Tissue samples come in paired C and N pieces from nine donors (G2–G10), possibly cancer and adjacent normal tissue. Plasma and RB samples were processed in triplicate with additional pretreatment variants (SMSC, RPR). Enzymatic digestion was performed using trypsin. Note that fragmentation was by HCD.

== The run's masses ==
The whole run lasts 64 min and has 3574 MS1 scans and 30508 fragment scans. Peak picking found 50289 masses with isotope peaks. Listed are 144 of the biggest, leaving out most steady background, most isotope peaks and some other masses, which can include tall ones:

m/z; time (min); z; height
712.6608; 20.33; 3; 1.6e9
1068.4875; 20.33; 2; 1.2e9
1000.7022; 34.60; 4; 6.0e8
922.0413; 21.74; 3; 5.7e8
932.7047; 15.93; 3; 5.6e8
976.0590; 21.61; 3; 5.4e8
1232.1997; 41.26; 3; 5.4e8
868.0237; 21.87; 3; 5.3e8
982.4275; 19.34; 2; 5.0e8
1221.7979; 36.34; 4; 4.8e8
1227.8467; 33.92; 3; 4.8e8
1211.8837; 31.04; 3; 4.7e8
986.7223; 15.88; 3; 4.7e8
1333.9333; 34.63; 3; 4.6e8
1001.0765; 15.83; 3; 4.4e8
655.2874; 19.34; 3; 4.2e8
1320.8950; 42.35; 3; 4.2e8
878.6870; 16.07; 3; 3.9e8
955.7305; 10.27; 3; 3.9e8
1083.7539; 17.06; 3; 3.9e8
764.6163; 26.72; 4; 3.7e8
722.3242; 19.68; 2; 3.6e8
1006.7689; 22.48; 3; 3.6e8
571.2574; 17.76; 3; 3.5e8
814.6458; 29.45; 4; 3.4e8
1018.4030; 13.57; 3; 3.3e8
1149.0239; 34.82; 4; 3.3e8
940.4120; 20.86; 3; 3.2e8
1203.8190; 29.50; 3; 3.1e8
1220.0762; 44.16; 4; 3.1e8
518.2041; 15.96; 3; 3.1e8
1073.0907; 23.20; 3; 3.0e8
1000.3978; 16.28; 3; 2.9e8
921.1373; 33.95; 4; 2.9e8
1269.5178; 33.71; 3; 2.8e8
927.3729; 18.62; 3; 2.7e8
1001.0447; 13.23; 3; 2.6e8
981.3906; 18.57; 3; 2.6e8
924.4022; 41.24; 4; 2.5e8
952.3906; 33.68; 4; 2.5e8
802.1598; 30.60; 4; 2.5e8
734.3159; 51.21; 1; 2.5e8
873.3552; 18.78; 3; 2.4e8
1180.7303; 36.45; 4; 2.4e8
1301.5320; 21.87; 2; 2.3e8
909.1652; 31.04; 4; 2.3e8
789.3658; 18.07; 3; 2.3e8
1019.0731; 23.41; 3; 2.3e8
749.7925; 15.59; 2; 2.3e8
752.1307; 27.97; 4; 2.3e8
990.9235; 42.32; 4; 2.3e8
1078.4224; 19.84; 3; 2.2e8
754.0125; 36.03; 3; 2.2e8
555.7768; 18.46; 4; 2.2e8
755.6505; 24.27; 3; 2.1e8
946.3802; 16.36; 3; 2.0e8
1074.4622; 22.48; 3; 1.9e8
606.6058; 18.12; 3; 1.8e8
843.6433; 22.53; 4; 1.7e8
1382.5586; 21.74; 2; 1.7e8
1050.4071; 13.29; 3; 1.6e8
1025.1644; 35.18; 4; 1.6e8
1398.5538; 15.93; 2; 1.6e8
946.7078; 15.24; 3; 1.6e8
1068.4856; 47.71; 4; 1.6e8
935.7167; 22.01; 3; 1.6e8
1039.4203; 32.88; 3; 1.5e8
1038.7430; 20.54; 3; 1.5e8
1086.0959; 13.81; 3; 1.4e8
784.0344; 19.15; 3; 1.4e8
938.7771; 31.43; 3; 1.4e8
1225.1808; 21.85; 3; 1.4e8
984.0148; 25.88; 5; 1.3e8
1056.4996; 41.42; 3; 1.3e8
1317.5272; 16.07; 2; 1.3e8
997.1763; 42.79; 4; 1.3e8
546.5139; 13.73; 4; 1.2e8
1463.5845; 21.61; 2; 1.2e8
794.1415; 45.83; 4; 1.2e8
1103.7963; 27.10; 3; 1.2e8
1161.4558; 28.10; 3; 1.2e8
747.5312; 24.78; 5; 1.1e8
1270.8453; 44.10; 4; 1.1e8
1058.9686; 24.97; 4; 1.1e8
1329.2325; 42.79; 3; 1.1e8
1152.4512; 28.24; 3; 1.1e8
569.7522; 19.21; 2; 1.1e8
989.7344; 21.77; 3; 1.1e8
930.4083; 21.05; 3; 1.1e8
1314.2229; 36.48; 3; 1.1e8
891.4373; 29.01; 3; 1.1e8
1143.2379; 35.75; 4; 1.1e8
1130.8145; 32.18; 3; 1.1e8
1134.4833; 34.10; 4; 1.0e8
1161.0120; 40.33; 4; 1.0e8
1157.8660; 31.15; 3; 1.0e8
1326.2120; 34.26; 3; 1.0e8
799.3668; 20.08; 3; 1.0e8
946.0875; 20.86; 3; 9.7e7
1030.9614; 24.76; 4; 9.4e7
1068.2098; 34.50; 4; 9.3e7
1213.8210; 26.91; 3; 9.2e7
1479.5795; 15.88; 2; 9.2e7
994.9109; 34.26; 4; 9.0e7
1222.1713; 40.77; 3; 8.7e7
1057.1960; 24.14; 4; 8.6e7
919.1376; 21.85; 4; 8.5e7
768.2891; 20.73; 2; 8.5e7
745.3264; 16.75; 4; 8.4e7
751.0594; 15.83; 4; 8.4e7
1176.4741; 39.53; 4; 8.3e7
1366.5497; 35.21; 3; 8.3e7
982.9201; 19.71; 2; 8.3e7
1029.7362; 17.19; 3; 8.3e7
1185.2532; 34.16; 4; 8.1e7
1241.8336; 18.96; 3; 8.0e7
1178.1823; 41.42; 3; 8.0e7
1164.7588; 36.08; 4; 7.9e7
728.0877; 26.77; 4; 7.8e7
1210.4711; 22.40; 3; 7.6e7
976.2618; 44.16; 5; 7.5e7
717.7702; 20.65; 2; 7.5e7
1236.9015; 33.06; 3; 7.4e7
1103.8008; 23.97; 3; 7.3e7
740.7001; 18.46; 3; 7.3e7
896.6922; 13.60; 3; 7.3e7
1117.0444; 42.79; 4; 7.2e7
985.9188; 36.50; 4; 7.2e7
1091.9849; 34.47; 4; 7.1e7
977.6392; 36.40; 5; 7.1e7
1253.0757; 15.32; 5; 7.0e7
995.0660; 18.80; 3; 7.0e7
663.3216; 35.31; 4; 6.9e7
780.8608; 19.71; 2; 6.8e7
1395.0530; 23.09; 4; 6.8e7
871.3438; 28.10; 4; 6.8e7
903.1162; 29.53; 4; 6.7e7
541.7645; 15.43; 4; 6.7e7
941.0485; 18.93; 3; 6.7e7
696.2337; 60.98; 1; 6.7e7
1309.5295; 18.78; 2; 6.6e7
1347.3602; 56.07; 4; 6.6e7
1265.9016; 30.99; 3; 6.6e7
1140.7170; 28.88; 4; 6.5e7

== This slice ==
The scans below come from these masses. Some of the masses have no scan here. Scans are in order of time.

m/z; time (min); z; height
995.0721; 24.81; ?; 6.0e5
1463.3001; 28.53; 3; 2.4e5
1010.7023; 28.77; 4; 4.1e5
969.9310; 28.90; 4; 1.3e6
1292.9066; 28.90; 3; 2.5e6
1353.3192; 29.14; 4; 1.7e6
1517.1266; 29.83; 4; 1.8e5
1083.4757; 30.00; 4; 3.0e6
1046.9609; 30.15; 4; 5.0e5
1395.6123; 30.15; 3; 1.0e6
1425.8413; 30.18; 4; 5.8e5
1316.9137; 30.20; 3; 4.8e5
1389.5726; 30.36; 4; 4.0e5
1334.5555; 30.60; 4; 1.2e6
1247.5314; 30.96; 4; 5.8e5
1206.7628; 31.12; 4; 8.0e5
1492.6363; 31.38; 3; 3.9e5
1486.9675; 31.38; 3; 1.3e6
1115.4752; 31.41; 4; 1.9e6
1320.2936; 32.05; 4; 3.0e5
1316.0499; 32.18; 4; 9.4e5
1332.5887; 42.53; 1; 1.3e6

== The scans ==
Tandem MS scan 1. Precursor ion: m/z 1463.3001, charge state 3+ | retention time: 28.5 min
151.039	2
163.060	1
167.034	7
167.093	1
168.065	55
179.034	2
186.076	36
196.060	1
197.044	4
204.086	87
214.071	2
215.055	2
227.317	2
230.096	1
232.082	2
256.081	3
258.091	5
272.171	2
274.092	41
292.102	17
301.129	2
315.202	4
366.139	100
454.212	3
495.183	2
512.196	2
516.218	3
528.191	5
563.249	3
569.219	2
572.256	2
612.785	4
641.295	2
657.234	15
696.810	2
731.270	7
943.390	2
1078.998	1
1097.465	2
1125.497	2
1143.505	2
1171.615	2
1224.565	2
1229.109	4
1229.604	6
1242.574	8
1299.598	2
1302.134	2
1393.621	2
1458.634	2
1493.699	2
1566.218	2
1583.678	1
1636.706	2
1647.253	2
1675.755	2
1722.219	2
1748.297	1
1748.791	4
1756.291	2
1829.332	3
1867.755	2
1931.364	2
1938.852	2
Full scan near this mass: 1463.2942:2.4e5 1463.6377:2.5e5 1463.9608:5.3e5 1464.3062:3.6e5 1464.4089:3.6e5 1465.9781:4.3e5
Call: unidentified

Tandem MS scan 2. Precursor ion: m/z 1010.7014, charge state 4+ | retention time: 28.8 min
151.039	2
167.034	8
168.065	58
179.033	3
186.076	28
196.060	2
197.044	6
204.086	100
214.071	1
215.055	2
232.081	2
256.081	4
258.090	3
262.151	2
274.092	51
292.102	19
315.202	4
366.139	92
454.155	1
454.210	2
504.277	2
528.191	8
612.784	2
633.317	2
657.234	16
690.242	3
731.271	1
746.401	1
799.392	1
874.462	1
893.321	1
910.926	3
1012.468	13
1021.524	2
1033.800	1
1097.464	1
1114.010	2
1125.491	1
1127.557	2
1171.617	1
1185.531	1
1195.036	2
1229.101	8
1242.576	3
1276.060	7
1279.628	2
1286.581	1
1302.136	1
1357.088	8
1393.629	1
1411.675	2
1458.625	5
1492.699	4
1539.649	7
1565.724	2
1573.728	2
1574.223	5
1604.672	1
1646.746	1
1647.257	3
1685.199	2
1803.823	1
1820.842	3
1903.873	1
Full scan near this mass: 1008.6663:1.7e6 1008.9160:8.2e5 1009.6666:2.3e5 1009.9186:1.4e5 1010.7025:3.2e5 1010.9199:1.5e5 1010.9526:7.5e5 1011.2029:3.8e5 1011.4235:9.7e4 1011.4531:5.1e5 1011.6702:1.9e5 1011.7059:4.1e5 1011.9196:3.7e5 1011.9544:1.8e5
Call: not identified

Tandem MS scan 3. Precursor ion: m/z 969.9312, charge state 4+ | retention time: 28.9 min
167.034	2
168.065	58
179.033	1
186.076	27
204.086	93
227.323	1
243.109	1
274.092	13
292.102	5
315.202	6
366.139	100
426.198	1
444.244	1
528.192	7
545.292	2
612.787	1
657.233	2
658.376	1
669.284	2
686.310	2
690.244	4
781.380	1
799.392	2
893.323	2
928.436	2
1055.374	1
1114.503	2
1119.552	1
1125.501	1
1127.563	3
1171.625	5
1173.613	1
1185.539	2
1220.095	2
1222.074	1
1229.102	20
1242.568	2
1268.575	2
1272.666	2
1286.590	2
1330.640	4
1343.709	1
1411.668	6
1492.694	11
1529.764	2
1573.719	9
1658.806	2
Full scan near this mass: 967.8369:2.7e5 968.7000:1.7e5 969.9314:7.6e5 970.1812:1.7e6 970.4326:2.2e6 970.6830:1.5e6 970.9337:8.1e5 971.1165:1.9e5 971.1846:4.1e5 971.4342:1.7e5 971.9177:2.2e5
Call: ADGTVNQIEGEATPVNLTEPAK plus an N-glycan near 1623 Da; its composition is open
Est. probability: 90%
Could also be: -
Annotation: {"y3 +PAK": 315.202, "y4 +E": 444.244, "y5 +T": 545.292, "y6 +L": 658.376, "b7": 686.310, "b8 +I": 799.392, "b9 +E": 928.436, "b11 +GE": 1114.503, "b12 +A": 1185.539, "b13 +T": 1286.590, "b5-H2O": 426.198, "b7-NH3": 669.284, "b8-H2O": 781.380, "b13-H2O": 1268.575, "oxonium HexNAc-2H2O": 168.065, "oxonium HexNAc-H2O": 186.076, "oxonium HexNAc": 204.086, "oxonium HexHexNAc": 366.139, "oxonium Hex2HexNAc": 528.192, "Y0 2+": 1127.563, "Y1 2+": 1229.102, "Y2 2+": 1330.640, "Y3 2+": 1411.668, "Y4 2+": 1492.694, "Y5 2+": 1573.719, "int NQ": 243.109}

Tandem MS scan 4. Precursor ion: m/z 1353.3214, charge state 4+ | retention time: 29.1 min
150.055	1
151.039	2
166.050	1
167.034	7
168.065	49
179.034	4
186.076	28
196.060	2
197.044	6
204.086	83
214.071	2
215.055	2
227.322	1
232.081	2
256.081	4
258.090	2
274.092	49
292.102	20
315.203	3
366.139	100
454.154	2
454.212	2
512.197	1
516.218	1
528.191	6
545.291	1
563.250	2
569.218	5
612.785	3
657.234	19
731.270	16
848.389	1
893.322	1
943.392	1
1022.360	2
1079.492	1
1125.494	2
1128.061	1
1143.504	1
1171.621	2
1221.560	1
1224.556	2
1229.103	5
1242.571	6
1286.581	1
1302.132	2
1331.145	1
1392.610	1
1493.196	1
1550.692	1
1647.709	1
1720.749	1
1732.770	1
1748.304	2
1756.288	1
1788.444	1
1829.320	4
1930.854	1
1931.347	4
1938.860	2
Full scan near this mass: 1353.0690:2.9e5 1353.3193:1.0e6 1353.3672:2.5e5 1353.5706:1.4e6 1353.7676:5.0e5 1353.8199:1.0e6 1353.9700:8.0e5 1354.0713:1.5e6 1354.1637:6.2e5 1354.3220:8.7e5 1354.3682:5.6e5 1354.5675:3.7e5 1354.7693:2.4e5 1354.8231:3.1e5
Call: no reliable match

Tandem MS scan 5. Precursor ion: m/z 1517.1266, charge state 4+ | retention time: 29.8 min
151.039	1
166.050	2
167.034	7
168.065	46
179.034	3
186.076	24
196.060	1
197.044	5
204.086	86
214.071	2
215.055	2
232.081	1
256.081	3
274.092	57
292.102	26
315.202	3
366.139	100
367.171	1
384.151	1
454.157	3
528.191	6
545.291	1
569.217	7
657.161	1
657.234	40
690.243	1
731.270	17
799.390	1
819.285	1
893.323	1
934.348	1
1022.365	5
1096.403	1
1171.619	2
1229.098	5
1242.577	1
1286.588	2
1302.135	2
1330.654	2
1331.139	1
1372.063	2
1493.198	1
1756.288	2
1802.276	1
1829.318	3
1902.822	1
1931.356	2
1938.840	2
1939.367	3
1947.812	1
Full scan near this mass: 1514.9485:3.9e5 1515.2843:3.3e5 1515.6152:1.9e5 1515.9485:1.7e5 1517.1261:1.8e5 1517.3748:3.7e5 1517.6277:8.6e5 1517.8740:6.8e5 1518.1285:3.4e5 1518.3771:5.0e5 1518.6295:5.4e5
Call: unassigned

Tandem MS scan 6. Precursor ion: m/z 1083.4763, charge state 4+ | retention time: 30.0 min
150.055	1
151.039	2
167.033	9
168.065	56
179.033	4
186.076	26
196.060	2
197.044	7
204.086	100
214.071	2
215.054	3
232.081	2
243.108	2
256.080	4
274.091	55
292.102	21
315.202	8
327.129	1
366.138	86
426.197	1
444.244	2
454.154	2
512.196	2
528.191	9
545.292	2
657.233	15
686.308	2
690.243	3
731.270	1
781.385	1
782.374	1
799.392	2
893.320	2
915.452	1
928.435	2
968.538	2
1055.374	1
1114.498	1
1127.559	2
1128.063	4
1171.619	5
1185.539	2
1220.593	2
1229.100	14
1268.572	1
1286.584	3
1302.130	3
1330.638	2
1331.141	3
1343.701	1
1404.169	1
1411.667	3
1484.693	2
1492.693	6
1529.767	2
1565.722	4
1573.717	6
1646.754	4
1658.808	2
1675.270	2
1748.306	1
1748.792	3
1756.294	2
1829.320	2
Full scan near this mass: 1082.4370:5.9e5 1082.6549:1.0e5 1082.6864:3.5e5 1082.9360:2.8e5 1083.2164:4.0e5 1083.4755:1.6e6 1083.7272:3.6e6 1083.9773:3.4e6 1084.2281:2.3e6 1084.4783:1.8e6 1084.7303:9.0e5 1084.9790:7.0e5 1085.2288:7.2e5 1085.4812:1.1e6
Call: ADGTVNQIEGEATPVNLTEPAK with an N-glycan of about 2077 Da, composition not settled
Est. probability: 90%
Could also be: -
Annotation: {"y3 +PAK": 315.202, "y4 +E": 444.244, "y5 +T": 545.292, "y9": 968.538, "b7": 686.308, "b8 +I": 799.392, "b9 +E": 928.435, "b11 +GE": 1114.498, "b12 +A": 1185.539, "b13 +T": 1286.584, "b4-H2O": 327.129, "b5-H2O": 426.197, "b8-H2O": 781.385, "b13-H2O": 1268.572, "oxonium HexNAc-2H2O": 168.065, "oxonium HexNAc-H2O": 186.076, "oxonium HexNAc": 204.086, "oxonium HexHexNAc": 366.138, "oxonium HexHexNAcFuc": 512.196, "oxonium Hex2HexNAc": 528.191, "Y0 2+": 1127.559, "Y1 2+": 1229.100, "Y1+Fuc 2+": 1302.130, "Y2 2+": 1330.638, "Y3 2+": 1411.667, "Y4 2+": 1492.693, "Y5 2+": 1573.717, "int NQ": 243.108, "Y0 2+ iso1": 1128.063, "Y2 2+ iso1": 1331.141}

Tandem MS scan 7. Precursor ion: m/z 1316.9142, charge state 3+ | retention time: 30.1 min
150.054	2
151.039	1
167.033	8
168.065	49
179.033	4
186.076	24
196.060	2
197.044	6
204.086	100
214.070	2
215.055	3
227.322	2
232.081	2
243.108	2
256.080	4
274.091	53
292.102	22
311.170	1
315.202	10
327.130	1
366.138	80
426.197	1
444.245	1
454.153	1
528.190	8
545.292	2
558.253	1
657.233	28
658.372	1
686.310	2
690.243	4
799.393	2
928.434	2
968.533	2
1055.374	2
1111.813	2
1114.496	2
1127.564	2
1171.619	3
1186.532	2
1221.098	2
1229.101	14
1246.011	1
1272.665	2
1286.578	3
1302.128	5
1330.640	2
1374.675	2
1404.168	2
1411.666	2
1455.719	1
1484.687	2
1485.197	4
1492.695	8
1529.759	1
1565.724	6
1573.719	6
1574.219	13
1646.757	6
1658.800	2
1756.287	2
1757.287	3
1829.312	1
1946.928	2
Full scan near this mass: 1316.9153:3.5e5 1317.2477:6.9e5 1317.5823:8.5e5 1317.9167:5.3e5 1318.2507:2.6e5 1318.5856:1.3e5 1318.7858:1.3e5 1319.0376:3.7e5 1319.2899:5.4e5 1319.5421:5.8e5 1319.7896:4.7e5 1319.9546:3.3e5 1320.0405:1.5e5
Call: ADGTVNQIEGEATPVN[+1694.6027]LTEPAK
Est. probability: 90%
Could also be: -
Annotation: {"y3 +PAK": 315.202, "y4 +E": 444.245, "y5 +T": 545.292, "y6 +L": 658.372, "y9 +PVN": 968.533, "y14": 1455.719, "b6": 558.253, "b7 +Q": 686.310, "b8 +I": 799.393, "b9 +E": 928.434, "b11 +GE": 1114.496, "b13 +AT": 1286.578, "b4-H2O": 327.130, "b5-H2O": 426.197, "oxonium HexNAc-2H2O": 168.065, "oxonium HexNAc-H2O": 186.076, "oxonium HexNAc": 204.086, "oxonium NeuAc-H2O": 274.091, "oxonium NeuAc": 292.102, "oxonium HexHexNAc": 366.138, "oxonium Hex2HexNAc": 528.190, "oxonium HexHexNAcNeuAc": 657.233, "Y0 2+": 1127.564, "Y1 2+": 1229.101, "Y1+Fuc 2+": 1302.128, "Y2 2+": 1330.640, "Y3 2+": 1411.666, "Y4 2+": 1492.695, "Y5 2+": 1573.719, "int NQ": 243.108, "int PVN": 311.170, "Y5 2+ iso1": 1574.219}

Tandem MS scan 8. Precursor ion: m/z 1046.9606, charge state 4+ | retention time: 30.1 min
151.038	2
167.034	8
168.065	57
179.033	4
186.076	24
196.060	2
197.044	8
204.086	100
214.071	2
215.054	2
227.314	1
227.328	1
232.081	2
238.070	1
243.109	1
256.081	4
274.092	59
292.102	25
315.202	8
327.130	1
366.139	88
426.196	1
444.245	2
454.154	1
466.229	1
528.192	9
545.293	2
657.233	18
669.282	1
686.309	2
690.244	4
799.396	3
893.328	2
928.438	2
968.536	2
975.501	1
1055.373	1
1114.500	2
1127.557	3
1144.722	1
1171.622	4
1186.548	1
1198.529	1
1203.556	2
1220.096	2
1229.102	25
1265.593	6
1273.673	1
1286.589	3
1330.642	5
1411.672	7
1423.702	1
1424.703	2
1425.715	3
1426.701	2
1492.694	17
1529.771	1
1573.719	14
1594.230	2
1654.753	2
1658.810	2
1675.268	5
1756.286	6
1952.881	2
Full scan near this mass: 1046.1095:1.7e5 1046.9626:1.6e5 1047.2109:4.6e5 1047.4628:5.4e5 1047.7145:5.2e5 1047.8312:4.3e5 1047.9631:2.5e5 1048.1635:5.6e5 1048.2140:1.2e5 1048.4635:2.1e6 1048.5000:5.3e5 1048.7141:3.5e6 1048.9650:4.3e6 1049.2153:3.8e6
Call: ADGTVNQIEGEATPVNLTEPAK carrying about 1931 Da of N-glycan of unsettled composition
Est. probability: 90%
Could also be: -
Annotation: {"y3 +PAK": 315.202, "y4 +E": 444.245, "y5 +T": 545.293, "y9": 968.536, "b7": 686.309, "b8 +I": 799.396, "b9 +E": 928.438, "b11 +GE": 1114.500, "b13 +AT": 1286.589, "b4-H2O": 327.130, "b5-H2O": 426.196, "b7-NH3": 669.282, "oxonium HexNAc-2H2O": 168.065, "oxonium HexNAc-H2O": 186.076, "oxonium HexNAc": 204.086, "oxonium HexHexNAc": 366.139, "oxonium Hex2HexNAc": 528.192, "Y0 2+": 1127.557, "Y1 2+": 1229.102, "Y2 2+": 1330.642, "Y3 2+": 1411.672, "Y4 2+": 1492.694, "Y5 2+": 1573.719, "int NQ": 243.109}

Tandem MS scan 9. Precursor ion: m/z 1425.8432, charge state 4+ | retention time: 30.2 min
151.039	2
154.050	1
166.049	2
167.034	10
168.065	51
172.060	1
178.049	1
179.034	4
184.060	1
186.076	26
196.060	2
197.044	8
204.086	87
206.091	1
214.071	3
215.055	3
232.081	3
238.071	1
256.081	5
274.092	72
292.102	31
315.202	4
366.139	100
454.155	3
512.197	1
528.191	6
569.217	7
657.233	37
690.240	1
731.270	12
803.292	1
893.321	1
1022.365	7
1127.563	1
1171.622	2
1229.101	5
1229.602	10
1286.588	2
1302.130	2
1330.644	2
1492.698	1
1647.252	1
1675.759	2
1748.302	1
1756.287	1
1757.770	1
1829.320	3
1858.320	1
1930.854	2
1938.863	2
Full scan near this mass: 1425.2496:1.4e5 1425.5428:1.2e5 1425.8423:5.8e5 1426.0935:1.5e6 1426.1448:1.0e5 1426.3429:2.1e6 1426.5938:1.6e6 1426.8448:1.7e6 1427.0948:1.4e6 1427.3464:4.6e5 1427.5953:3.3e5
Call: no confident match

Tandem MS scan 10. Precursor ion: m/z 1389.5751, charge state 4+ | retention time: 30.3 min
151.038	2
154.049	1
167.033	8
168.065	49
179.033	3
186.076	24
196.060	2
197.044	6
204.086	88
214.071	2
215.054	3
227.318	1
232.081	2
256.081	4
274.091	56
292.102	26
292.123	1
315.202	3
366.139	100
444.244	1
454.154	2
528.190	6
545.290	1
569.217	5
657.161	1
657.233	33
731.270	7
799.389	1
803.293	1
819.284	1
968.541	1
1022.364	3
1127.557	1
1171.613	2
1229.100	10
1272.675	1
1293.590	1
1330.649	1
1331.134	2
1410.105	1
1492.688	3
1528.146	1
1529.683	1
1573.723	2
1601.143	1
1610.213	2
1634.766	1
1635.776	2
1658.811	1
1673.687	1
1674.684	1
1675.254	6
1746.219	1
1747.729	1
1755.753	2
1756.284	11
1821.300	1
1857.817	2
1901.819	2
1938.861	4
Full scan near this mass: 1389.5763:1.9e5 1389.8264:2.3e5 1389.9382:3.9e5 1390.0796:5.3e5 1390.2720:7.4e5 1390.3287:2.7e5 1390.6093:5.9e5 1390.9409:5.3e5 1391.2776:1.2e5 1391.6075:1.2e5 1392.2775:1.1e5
Call: ADGTVNQIEGEATPVNLTEPAK with an N-glycan of about 3301 Da, composition not settled
Est. probability: 90%
Could also be: -
Annotation: {"y3 +PAK": 315.202, "y4 +E": 444.244, "y5 +T": 545.290, "y9": 968.541, "b8": 799.389, "oxonium HexNAc-2H2O": 168.065, "oxonium HexNAc-H2O": 186.076, "oxonium HexNAc": 204.086, "oxonium NeuAc-H2O": 274.091, "oxonium NeuAc": 292.102, "oxonium HexHexNAc": 366.139, "oxonium Hex2HexNAc": 528.190, "oxonium HexHexNAcNeuAc": 657.233, "Y0 2+": 1127.557, "Y1 2+": 1229.100, "Y2 2+": 1330.649, "Y4 2+": 1492.688, "Y5 2+": 1573.723}

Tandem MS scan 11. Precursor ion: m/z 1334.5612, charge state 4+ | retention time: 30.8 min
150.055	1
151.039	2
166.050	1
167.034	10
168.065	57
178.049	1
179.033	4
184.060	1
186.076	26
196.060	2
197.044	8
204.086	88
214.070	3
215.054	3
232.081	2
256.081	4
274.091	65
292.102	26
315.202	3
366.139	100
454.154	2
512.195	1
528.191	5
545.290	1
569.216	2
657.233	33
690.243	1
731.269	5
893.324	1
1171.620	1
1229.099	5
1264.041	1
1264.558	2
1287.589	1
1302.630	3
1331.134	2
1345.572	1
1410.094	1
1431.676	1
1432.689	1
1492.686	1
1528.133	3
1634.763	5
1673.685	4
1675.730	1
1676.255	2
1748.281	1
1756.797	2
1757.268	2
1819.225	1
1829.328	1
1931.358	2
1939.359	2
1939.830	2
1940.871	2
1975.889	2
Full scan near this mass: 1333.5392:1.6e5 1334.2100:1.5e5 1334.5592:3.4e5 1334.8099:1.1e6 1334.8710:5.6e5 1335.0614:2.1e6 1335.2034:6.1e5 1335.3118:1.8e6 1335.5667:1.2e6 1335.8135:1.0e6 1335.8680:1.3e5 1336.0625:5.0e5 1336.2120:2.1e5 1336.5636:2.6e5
Call: no confident match

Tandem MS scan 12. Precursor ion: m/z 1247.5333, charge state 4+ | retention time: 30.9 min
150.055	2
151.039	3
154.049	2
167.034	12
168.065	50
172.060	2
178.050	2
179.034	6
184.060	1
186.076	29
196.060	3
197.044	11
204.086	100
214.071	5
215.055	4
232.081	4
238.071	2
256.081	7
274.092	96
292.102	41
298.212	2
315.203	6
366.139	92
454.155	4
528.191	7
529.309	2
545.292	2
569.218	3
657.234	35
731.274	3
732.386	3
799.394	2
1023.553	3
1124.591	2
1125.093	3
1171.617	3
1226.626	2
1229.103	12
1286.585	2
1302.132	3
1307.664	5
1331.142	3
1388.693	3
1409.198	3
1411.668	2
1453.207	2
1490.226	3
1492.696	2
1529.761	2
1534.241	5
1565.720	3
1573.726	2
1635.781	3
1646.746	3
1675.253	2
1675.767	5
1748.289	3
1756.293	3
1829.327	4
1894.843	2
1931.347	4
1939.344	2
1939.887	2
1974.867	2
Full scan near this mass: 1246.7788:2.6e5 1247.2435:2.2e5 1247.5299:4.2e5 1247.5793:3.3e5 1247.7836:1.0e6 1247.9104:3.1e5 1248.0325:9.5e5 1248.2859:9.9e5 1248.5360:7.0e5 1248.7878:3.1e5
Call: unassigned

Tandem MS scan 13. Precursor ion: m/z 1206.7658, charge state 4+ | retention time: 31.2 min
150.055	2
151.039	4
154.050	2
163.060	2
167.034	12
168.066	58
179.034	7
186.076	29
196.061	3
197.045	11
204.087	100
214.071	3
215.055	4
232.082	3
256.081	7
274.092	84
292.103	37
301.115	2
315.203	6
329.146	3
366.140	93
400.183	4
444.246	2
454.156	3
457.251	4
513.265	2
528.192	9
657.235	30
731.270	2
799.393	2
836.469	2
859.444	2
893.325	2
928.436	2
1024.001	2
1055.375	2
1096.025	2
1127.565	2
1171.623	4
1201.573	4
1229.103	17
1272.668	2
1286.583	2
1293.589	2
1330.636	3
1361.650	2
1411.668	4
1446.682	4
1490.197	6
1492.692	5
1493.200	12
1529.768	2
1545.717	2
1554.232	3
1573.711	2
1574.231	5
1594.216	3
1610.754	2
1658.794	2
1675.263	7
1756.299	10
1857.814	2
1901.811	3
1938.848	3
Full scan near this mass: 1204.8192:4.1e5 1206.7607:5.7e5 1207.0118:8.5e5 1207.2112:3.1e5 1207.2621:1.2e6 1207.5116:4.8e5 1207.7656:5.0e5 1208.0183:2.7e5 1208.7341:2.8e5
Call: ADGTVNQIEGEATPVN[+2569.9046]LTEPAK
Est. probability: 90%
Could also be: -
Annotation: {"y3 +PAK": 315.203, "y4 +E": 444.246, "b8": 799.393, "b9 +E": 928.436, "b13": 1286.583, "oxonium HexNAc-2H2O": 168.066, "oxonium HexNAc-H2O": 186.076, "oxonium HexNAc": 204.087, "oxonium NeuAc-H2O": 274.092, "oxonium NeuAc": 292.103, "oxonium HexHexNAc": 366.140, "oxonium Hex2HexNAc": 528.192, "oxonium HexHexNAcNeuAc": 657.235, "Y0 2+": 1127.565, "Y1 2+": 1229.103, "Y2 2+": 1330.636, "Y3 2+": 1411.668, "Y4 2+": 1492.692, "Y5 2+": 1573.711, "Y4 2+ iso1": 1493.200}

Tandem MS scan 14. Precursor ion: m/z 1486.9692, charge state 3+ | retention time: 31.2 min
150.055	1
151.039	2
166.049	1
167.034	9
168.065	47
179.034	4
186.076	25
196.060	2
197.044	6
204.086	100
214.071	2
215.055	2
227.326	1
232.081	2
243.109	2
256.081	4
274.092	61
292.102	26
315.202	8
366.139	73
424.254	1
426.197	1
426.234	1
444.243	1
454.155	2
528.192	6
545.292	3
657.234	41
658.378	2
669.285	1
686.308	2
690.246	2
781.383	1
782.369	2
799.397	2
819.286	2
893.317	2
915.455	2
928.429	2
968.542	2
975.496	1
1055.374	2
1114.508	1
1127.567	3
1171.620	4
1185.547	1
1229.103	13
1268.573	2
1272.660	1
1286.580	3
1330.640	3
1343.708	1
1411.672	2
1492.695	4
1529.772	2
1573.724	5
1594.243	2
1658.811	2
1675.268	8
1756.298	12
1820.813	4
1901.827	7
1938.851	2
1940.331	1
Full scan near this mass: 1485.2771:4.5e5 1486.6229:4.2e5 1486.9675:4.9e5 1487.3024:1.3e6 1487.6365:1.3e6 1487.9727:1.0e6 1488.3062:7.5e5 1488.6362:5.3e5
Call: ADGTVNQIEGEATPVN[+2204.7724]LTEPAK
Est. probability: 90%
Could also be: -
Annotation: {"y3 +PAK": 315.202, "y4 +E": 444.243, "y5 +T": 545.292, "y6 +L": 658.378, "y9 +PVN": 968.542, "b7": 686.308, "b8 +I": 799.397, "b9 +E": 928.429, "b11 +GE": 1114.508, "b12 +A": 1185.547, "b13 +T": 1286.580, "y4-H2O": 426.234, "b5-H2O": 426.197, "b7-NH3": 669.285, "b8-H2O": 781.383, "b8-NH3": 782.369, "b13-H2O": 1268.573, "oxonium HexNAc-2H2O": 168.065, "oxonium HexNAc-H2O": 186.076, "oxonium HexNAc": 204.086, "oxonium NeuAc-H2O": 274.092, "oxonium NeuAc": 292.102, "oxonium HexHexNAc": 366.139, "oxonium Hex2HexNAc": 528.192, "oxonium HexHexNAcNeuAc": 657.234, "Y0 2+": 1127.567, "Y1 2+": 1229.103, "Y2 2+": 1330.640, "Y3 2+": 1411.672, "Y4 2+": 1492.695, "Y5 2+": 1573.724, "int NQ": 243.109, "int PVNL": 424.254}

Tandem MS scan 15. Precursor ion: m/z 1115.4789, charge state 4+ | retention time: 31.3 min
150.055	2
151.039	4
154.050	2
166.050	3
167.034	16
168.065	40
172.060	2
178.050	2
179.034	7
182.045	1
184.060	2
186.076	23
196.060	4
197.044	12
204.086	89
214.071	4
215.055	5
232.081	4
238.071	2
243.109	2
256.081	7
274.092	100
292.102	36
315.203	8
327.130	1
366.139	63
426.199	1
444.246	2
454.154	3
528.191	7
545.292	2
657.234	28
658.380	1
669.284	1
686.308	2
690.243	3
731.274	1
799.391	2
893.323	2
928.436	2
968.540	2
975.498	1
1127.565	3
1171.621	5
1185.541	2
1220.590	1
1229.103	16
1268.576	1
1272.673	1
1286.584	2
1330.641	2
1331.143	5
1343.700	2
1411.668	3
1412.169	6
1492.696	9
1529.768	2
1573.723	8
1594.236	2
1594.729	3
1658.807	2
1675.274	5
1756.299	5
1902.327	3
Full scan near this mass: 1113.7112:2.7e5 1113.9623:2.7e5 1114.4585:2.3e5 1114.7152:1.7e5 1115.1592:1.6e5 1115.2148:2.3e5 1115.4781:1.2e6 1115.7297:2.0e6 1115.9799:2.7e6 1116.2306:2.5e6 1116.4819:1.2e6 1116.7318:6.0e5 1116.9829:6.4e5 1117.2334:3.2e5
Call: ADGTVNQIEGEATPVN[+2204.7724]LTEPAK
Est. probability: 90%
Could also be: -
Annotation: {"y3 +PAK": 315.203, "y4 +E": 444.246, "y5 +T": 545.292, "y6 +L": 658.380, "y9 +PVN": 968.540, "b7": 686.308, "b8 +I": 799.391, "b9 +E": 928.436, "b12 +GEA": 1185.541, "b13 +T": 1286.584, "b4-H2O": 327.130, "b5-H2O": 426.199, "b7-NH3": 669.284, "b13-H2O": 1268.576, "oxonium HexNAc-2H2O": 168.065, "oxonium HexNAc-H2O": 186.076, "oxonium HexNAc": 204.086, "oxonium NeuAc-H2O": 274.092, "oxonium NeuAc": 292.102, "oxonium HexHexNAc": 366.139, "oxonium Hex2HexNAc": 528.191, "oxonium HexHexNAcNeuAc": 657.234, "Y0 2+": 1127.565, "Y1 2+": 1229.103, "Y2 2+": 1330.641, "Y3 2+": 1411.668, "Y4 2+": 1492.696, "Y5 2+": 1573.723, "int NQ": 243.109, "Y2 2+ iso1": 1331.143, "Y3 2+ iso1": 1412.169}

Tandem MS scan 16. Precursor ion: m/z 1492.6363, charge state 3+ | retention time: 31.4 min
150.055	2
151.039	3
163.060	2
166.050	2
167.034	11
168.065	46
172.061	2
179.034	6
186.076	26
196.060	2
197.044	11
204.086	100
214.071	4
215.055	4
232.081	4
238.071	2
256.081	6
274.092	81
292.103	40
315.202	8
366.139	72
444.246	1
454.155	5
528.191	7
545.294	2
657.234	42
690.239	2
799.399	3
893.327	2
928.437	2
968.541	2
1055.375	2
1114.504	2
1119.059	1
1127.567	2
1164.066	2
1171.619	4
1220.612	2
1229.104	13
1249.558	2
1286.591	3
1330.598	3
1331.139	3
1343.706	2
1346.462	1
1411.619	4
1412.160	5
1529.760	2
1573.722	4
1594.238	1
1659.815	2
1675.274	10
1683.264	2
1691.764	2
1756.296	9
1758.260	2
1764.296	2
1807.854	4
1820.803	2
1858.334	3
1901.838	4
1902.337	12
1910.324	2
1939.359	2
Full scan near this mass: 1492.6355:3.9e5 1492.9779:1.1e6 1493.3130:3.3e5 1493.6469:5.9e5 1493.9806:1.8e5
Call: ADGTVNQIEGEATPVNLTEPAK, glycosylated (about 2222 Da of glycan, composition uncertain)
Est. probability: 90%
Could also be: -
Annotation: {"y3 +PAK": 315.202, "y4 +E": 444.246, "y5 +T": 545.294, "y9": 968.541, "b8": 799.399, "b9 +E": 928.437, "b11 +GE": 1114.504, "b13 +AT": 1286.591, "oxonium HexNAc-2H2O": 168.065, "oxonium HexNAc-H2O": 186.076, "oxonium HexNAc": 204.086, "oxonium NeuAc-H2O": 274.092, "oxonium NeuAc": 292.103, "oxonium HexHexNAc": 366.139, "oxonium Hex2HexNAc": 528.191, "oxonium HexHexNAcNeuAc": 657.234, "Y0 2+": 1127.567, "Y1 2+": 1229.104, "Y5 2+": 1573.722}

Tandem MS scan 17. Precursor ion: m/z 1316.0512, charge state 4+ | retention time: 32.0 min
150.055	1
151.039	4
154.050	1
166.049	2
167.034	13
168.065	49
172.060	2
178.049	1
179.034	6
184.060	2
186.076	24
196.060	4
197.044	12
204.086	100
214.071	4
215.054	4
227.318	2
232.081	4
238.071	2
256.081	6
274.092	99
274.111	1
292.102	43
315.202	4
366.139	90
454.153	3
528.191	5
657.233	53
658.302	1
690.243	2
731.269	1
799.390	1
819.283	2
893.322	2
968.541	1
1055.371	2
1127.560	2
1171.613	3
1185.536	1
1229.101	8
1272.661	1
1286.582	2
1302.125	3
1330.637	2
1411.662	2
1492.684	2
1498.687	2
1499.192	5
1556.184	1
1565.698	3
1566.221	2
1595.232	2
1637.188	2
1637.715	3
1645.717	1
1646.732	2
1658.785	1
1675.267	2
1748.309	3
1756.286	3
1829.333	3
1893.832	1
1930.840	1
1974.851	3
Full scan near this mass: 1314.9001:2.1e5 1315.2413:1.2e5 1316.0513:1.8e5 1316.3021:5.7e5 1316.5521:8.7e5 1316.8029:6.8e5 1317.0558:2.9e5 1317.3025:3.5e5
Call: not identified

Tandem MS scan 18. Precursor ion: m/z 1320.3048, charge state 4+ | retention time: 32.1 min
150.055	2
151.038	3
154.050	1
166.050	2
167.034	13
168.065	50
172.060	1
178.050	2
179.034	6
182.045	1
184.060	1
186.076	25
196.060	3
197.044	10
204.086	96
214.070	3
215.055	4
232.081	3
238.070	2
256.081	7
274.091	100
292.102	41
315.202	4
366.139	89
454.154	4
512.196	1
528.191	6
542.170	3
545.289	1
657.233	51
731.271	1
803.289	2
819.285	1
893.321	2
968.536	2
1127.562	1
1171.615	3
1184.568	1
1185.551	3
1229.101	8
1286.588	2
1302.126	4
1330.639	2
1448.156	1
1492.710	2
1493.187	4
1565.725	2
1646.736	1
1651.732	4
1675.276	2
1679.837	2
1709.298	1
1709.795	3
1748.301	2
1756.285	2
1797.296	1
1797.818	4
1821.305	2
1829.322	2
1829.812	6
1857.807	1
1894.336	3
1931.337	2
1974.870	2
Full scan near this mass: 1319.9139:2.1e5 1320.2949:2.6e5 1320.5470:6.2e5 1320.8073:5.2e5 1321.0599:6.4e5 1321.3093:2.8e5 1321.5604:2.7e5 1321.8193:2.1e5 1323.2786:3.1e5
Call: unassigned

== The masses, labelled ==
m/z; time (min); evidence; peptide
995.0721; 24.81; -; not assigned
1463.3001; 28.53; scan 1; not assigned
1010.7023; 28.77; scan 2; not assigned
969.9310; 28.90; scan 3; ADGTVNQIEGEATPVNLTEPAK, glycosylated (about 1623 Da of glycan, composition uncertain)
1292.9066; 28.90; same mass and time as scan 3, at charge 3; ADGTVNQIEGEATPVNLTEPAK plus an N-glycan near 1623 Da; its composition is open
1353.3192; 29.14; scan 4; not assigned
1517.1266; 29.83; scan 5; not assigned
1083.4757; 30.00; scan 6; ADGTVNQIEGEATPVNLTEPAK carrying about 2077 Da of N-glycan of unsettled composition
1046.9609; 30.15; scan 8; ADGTVNQIEGEATPVNLTEPAK with an N-glycan of about 1931 Da, composition not settled
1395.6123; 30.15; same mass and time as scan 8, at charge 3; ADGTVNQIEGEATPVNLTEPAK plus an N-glycan near 1931 Da; its composition is open
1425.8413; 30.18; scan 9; not assigned
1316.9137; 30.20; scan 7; ADGTVNQIEGEATPVN[+1694.6027]LTEPAK
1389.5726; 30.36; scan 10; ADGTVNQIEGEATPVNLTEPAK with an N-glycan of about 3301 Da, composition not settled
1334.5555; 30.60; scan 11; not assigned
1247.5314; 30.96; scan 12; not assigned
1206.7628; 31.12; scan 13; ADGTVNQIEGEATPVN[+2569.9046]LTEPAK
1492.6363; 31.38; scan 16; ADGTVNQIEGEATPVNLTEPAK, glycosylated (about 2222 Da of glycan, composition uncertain)
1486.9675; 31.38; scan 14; ADGTVNQIEGEATPVN[+2204.7724]LTEPAK
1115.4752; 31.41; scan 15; ADGTVNQIEGEATPVN[+2204.7724]LTEPAK
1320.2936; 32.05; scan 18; not assigned
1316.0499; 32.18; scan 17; not assigned
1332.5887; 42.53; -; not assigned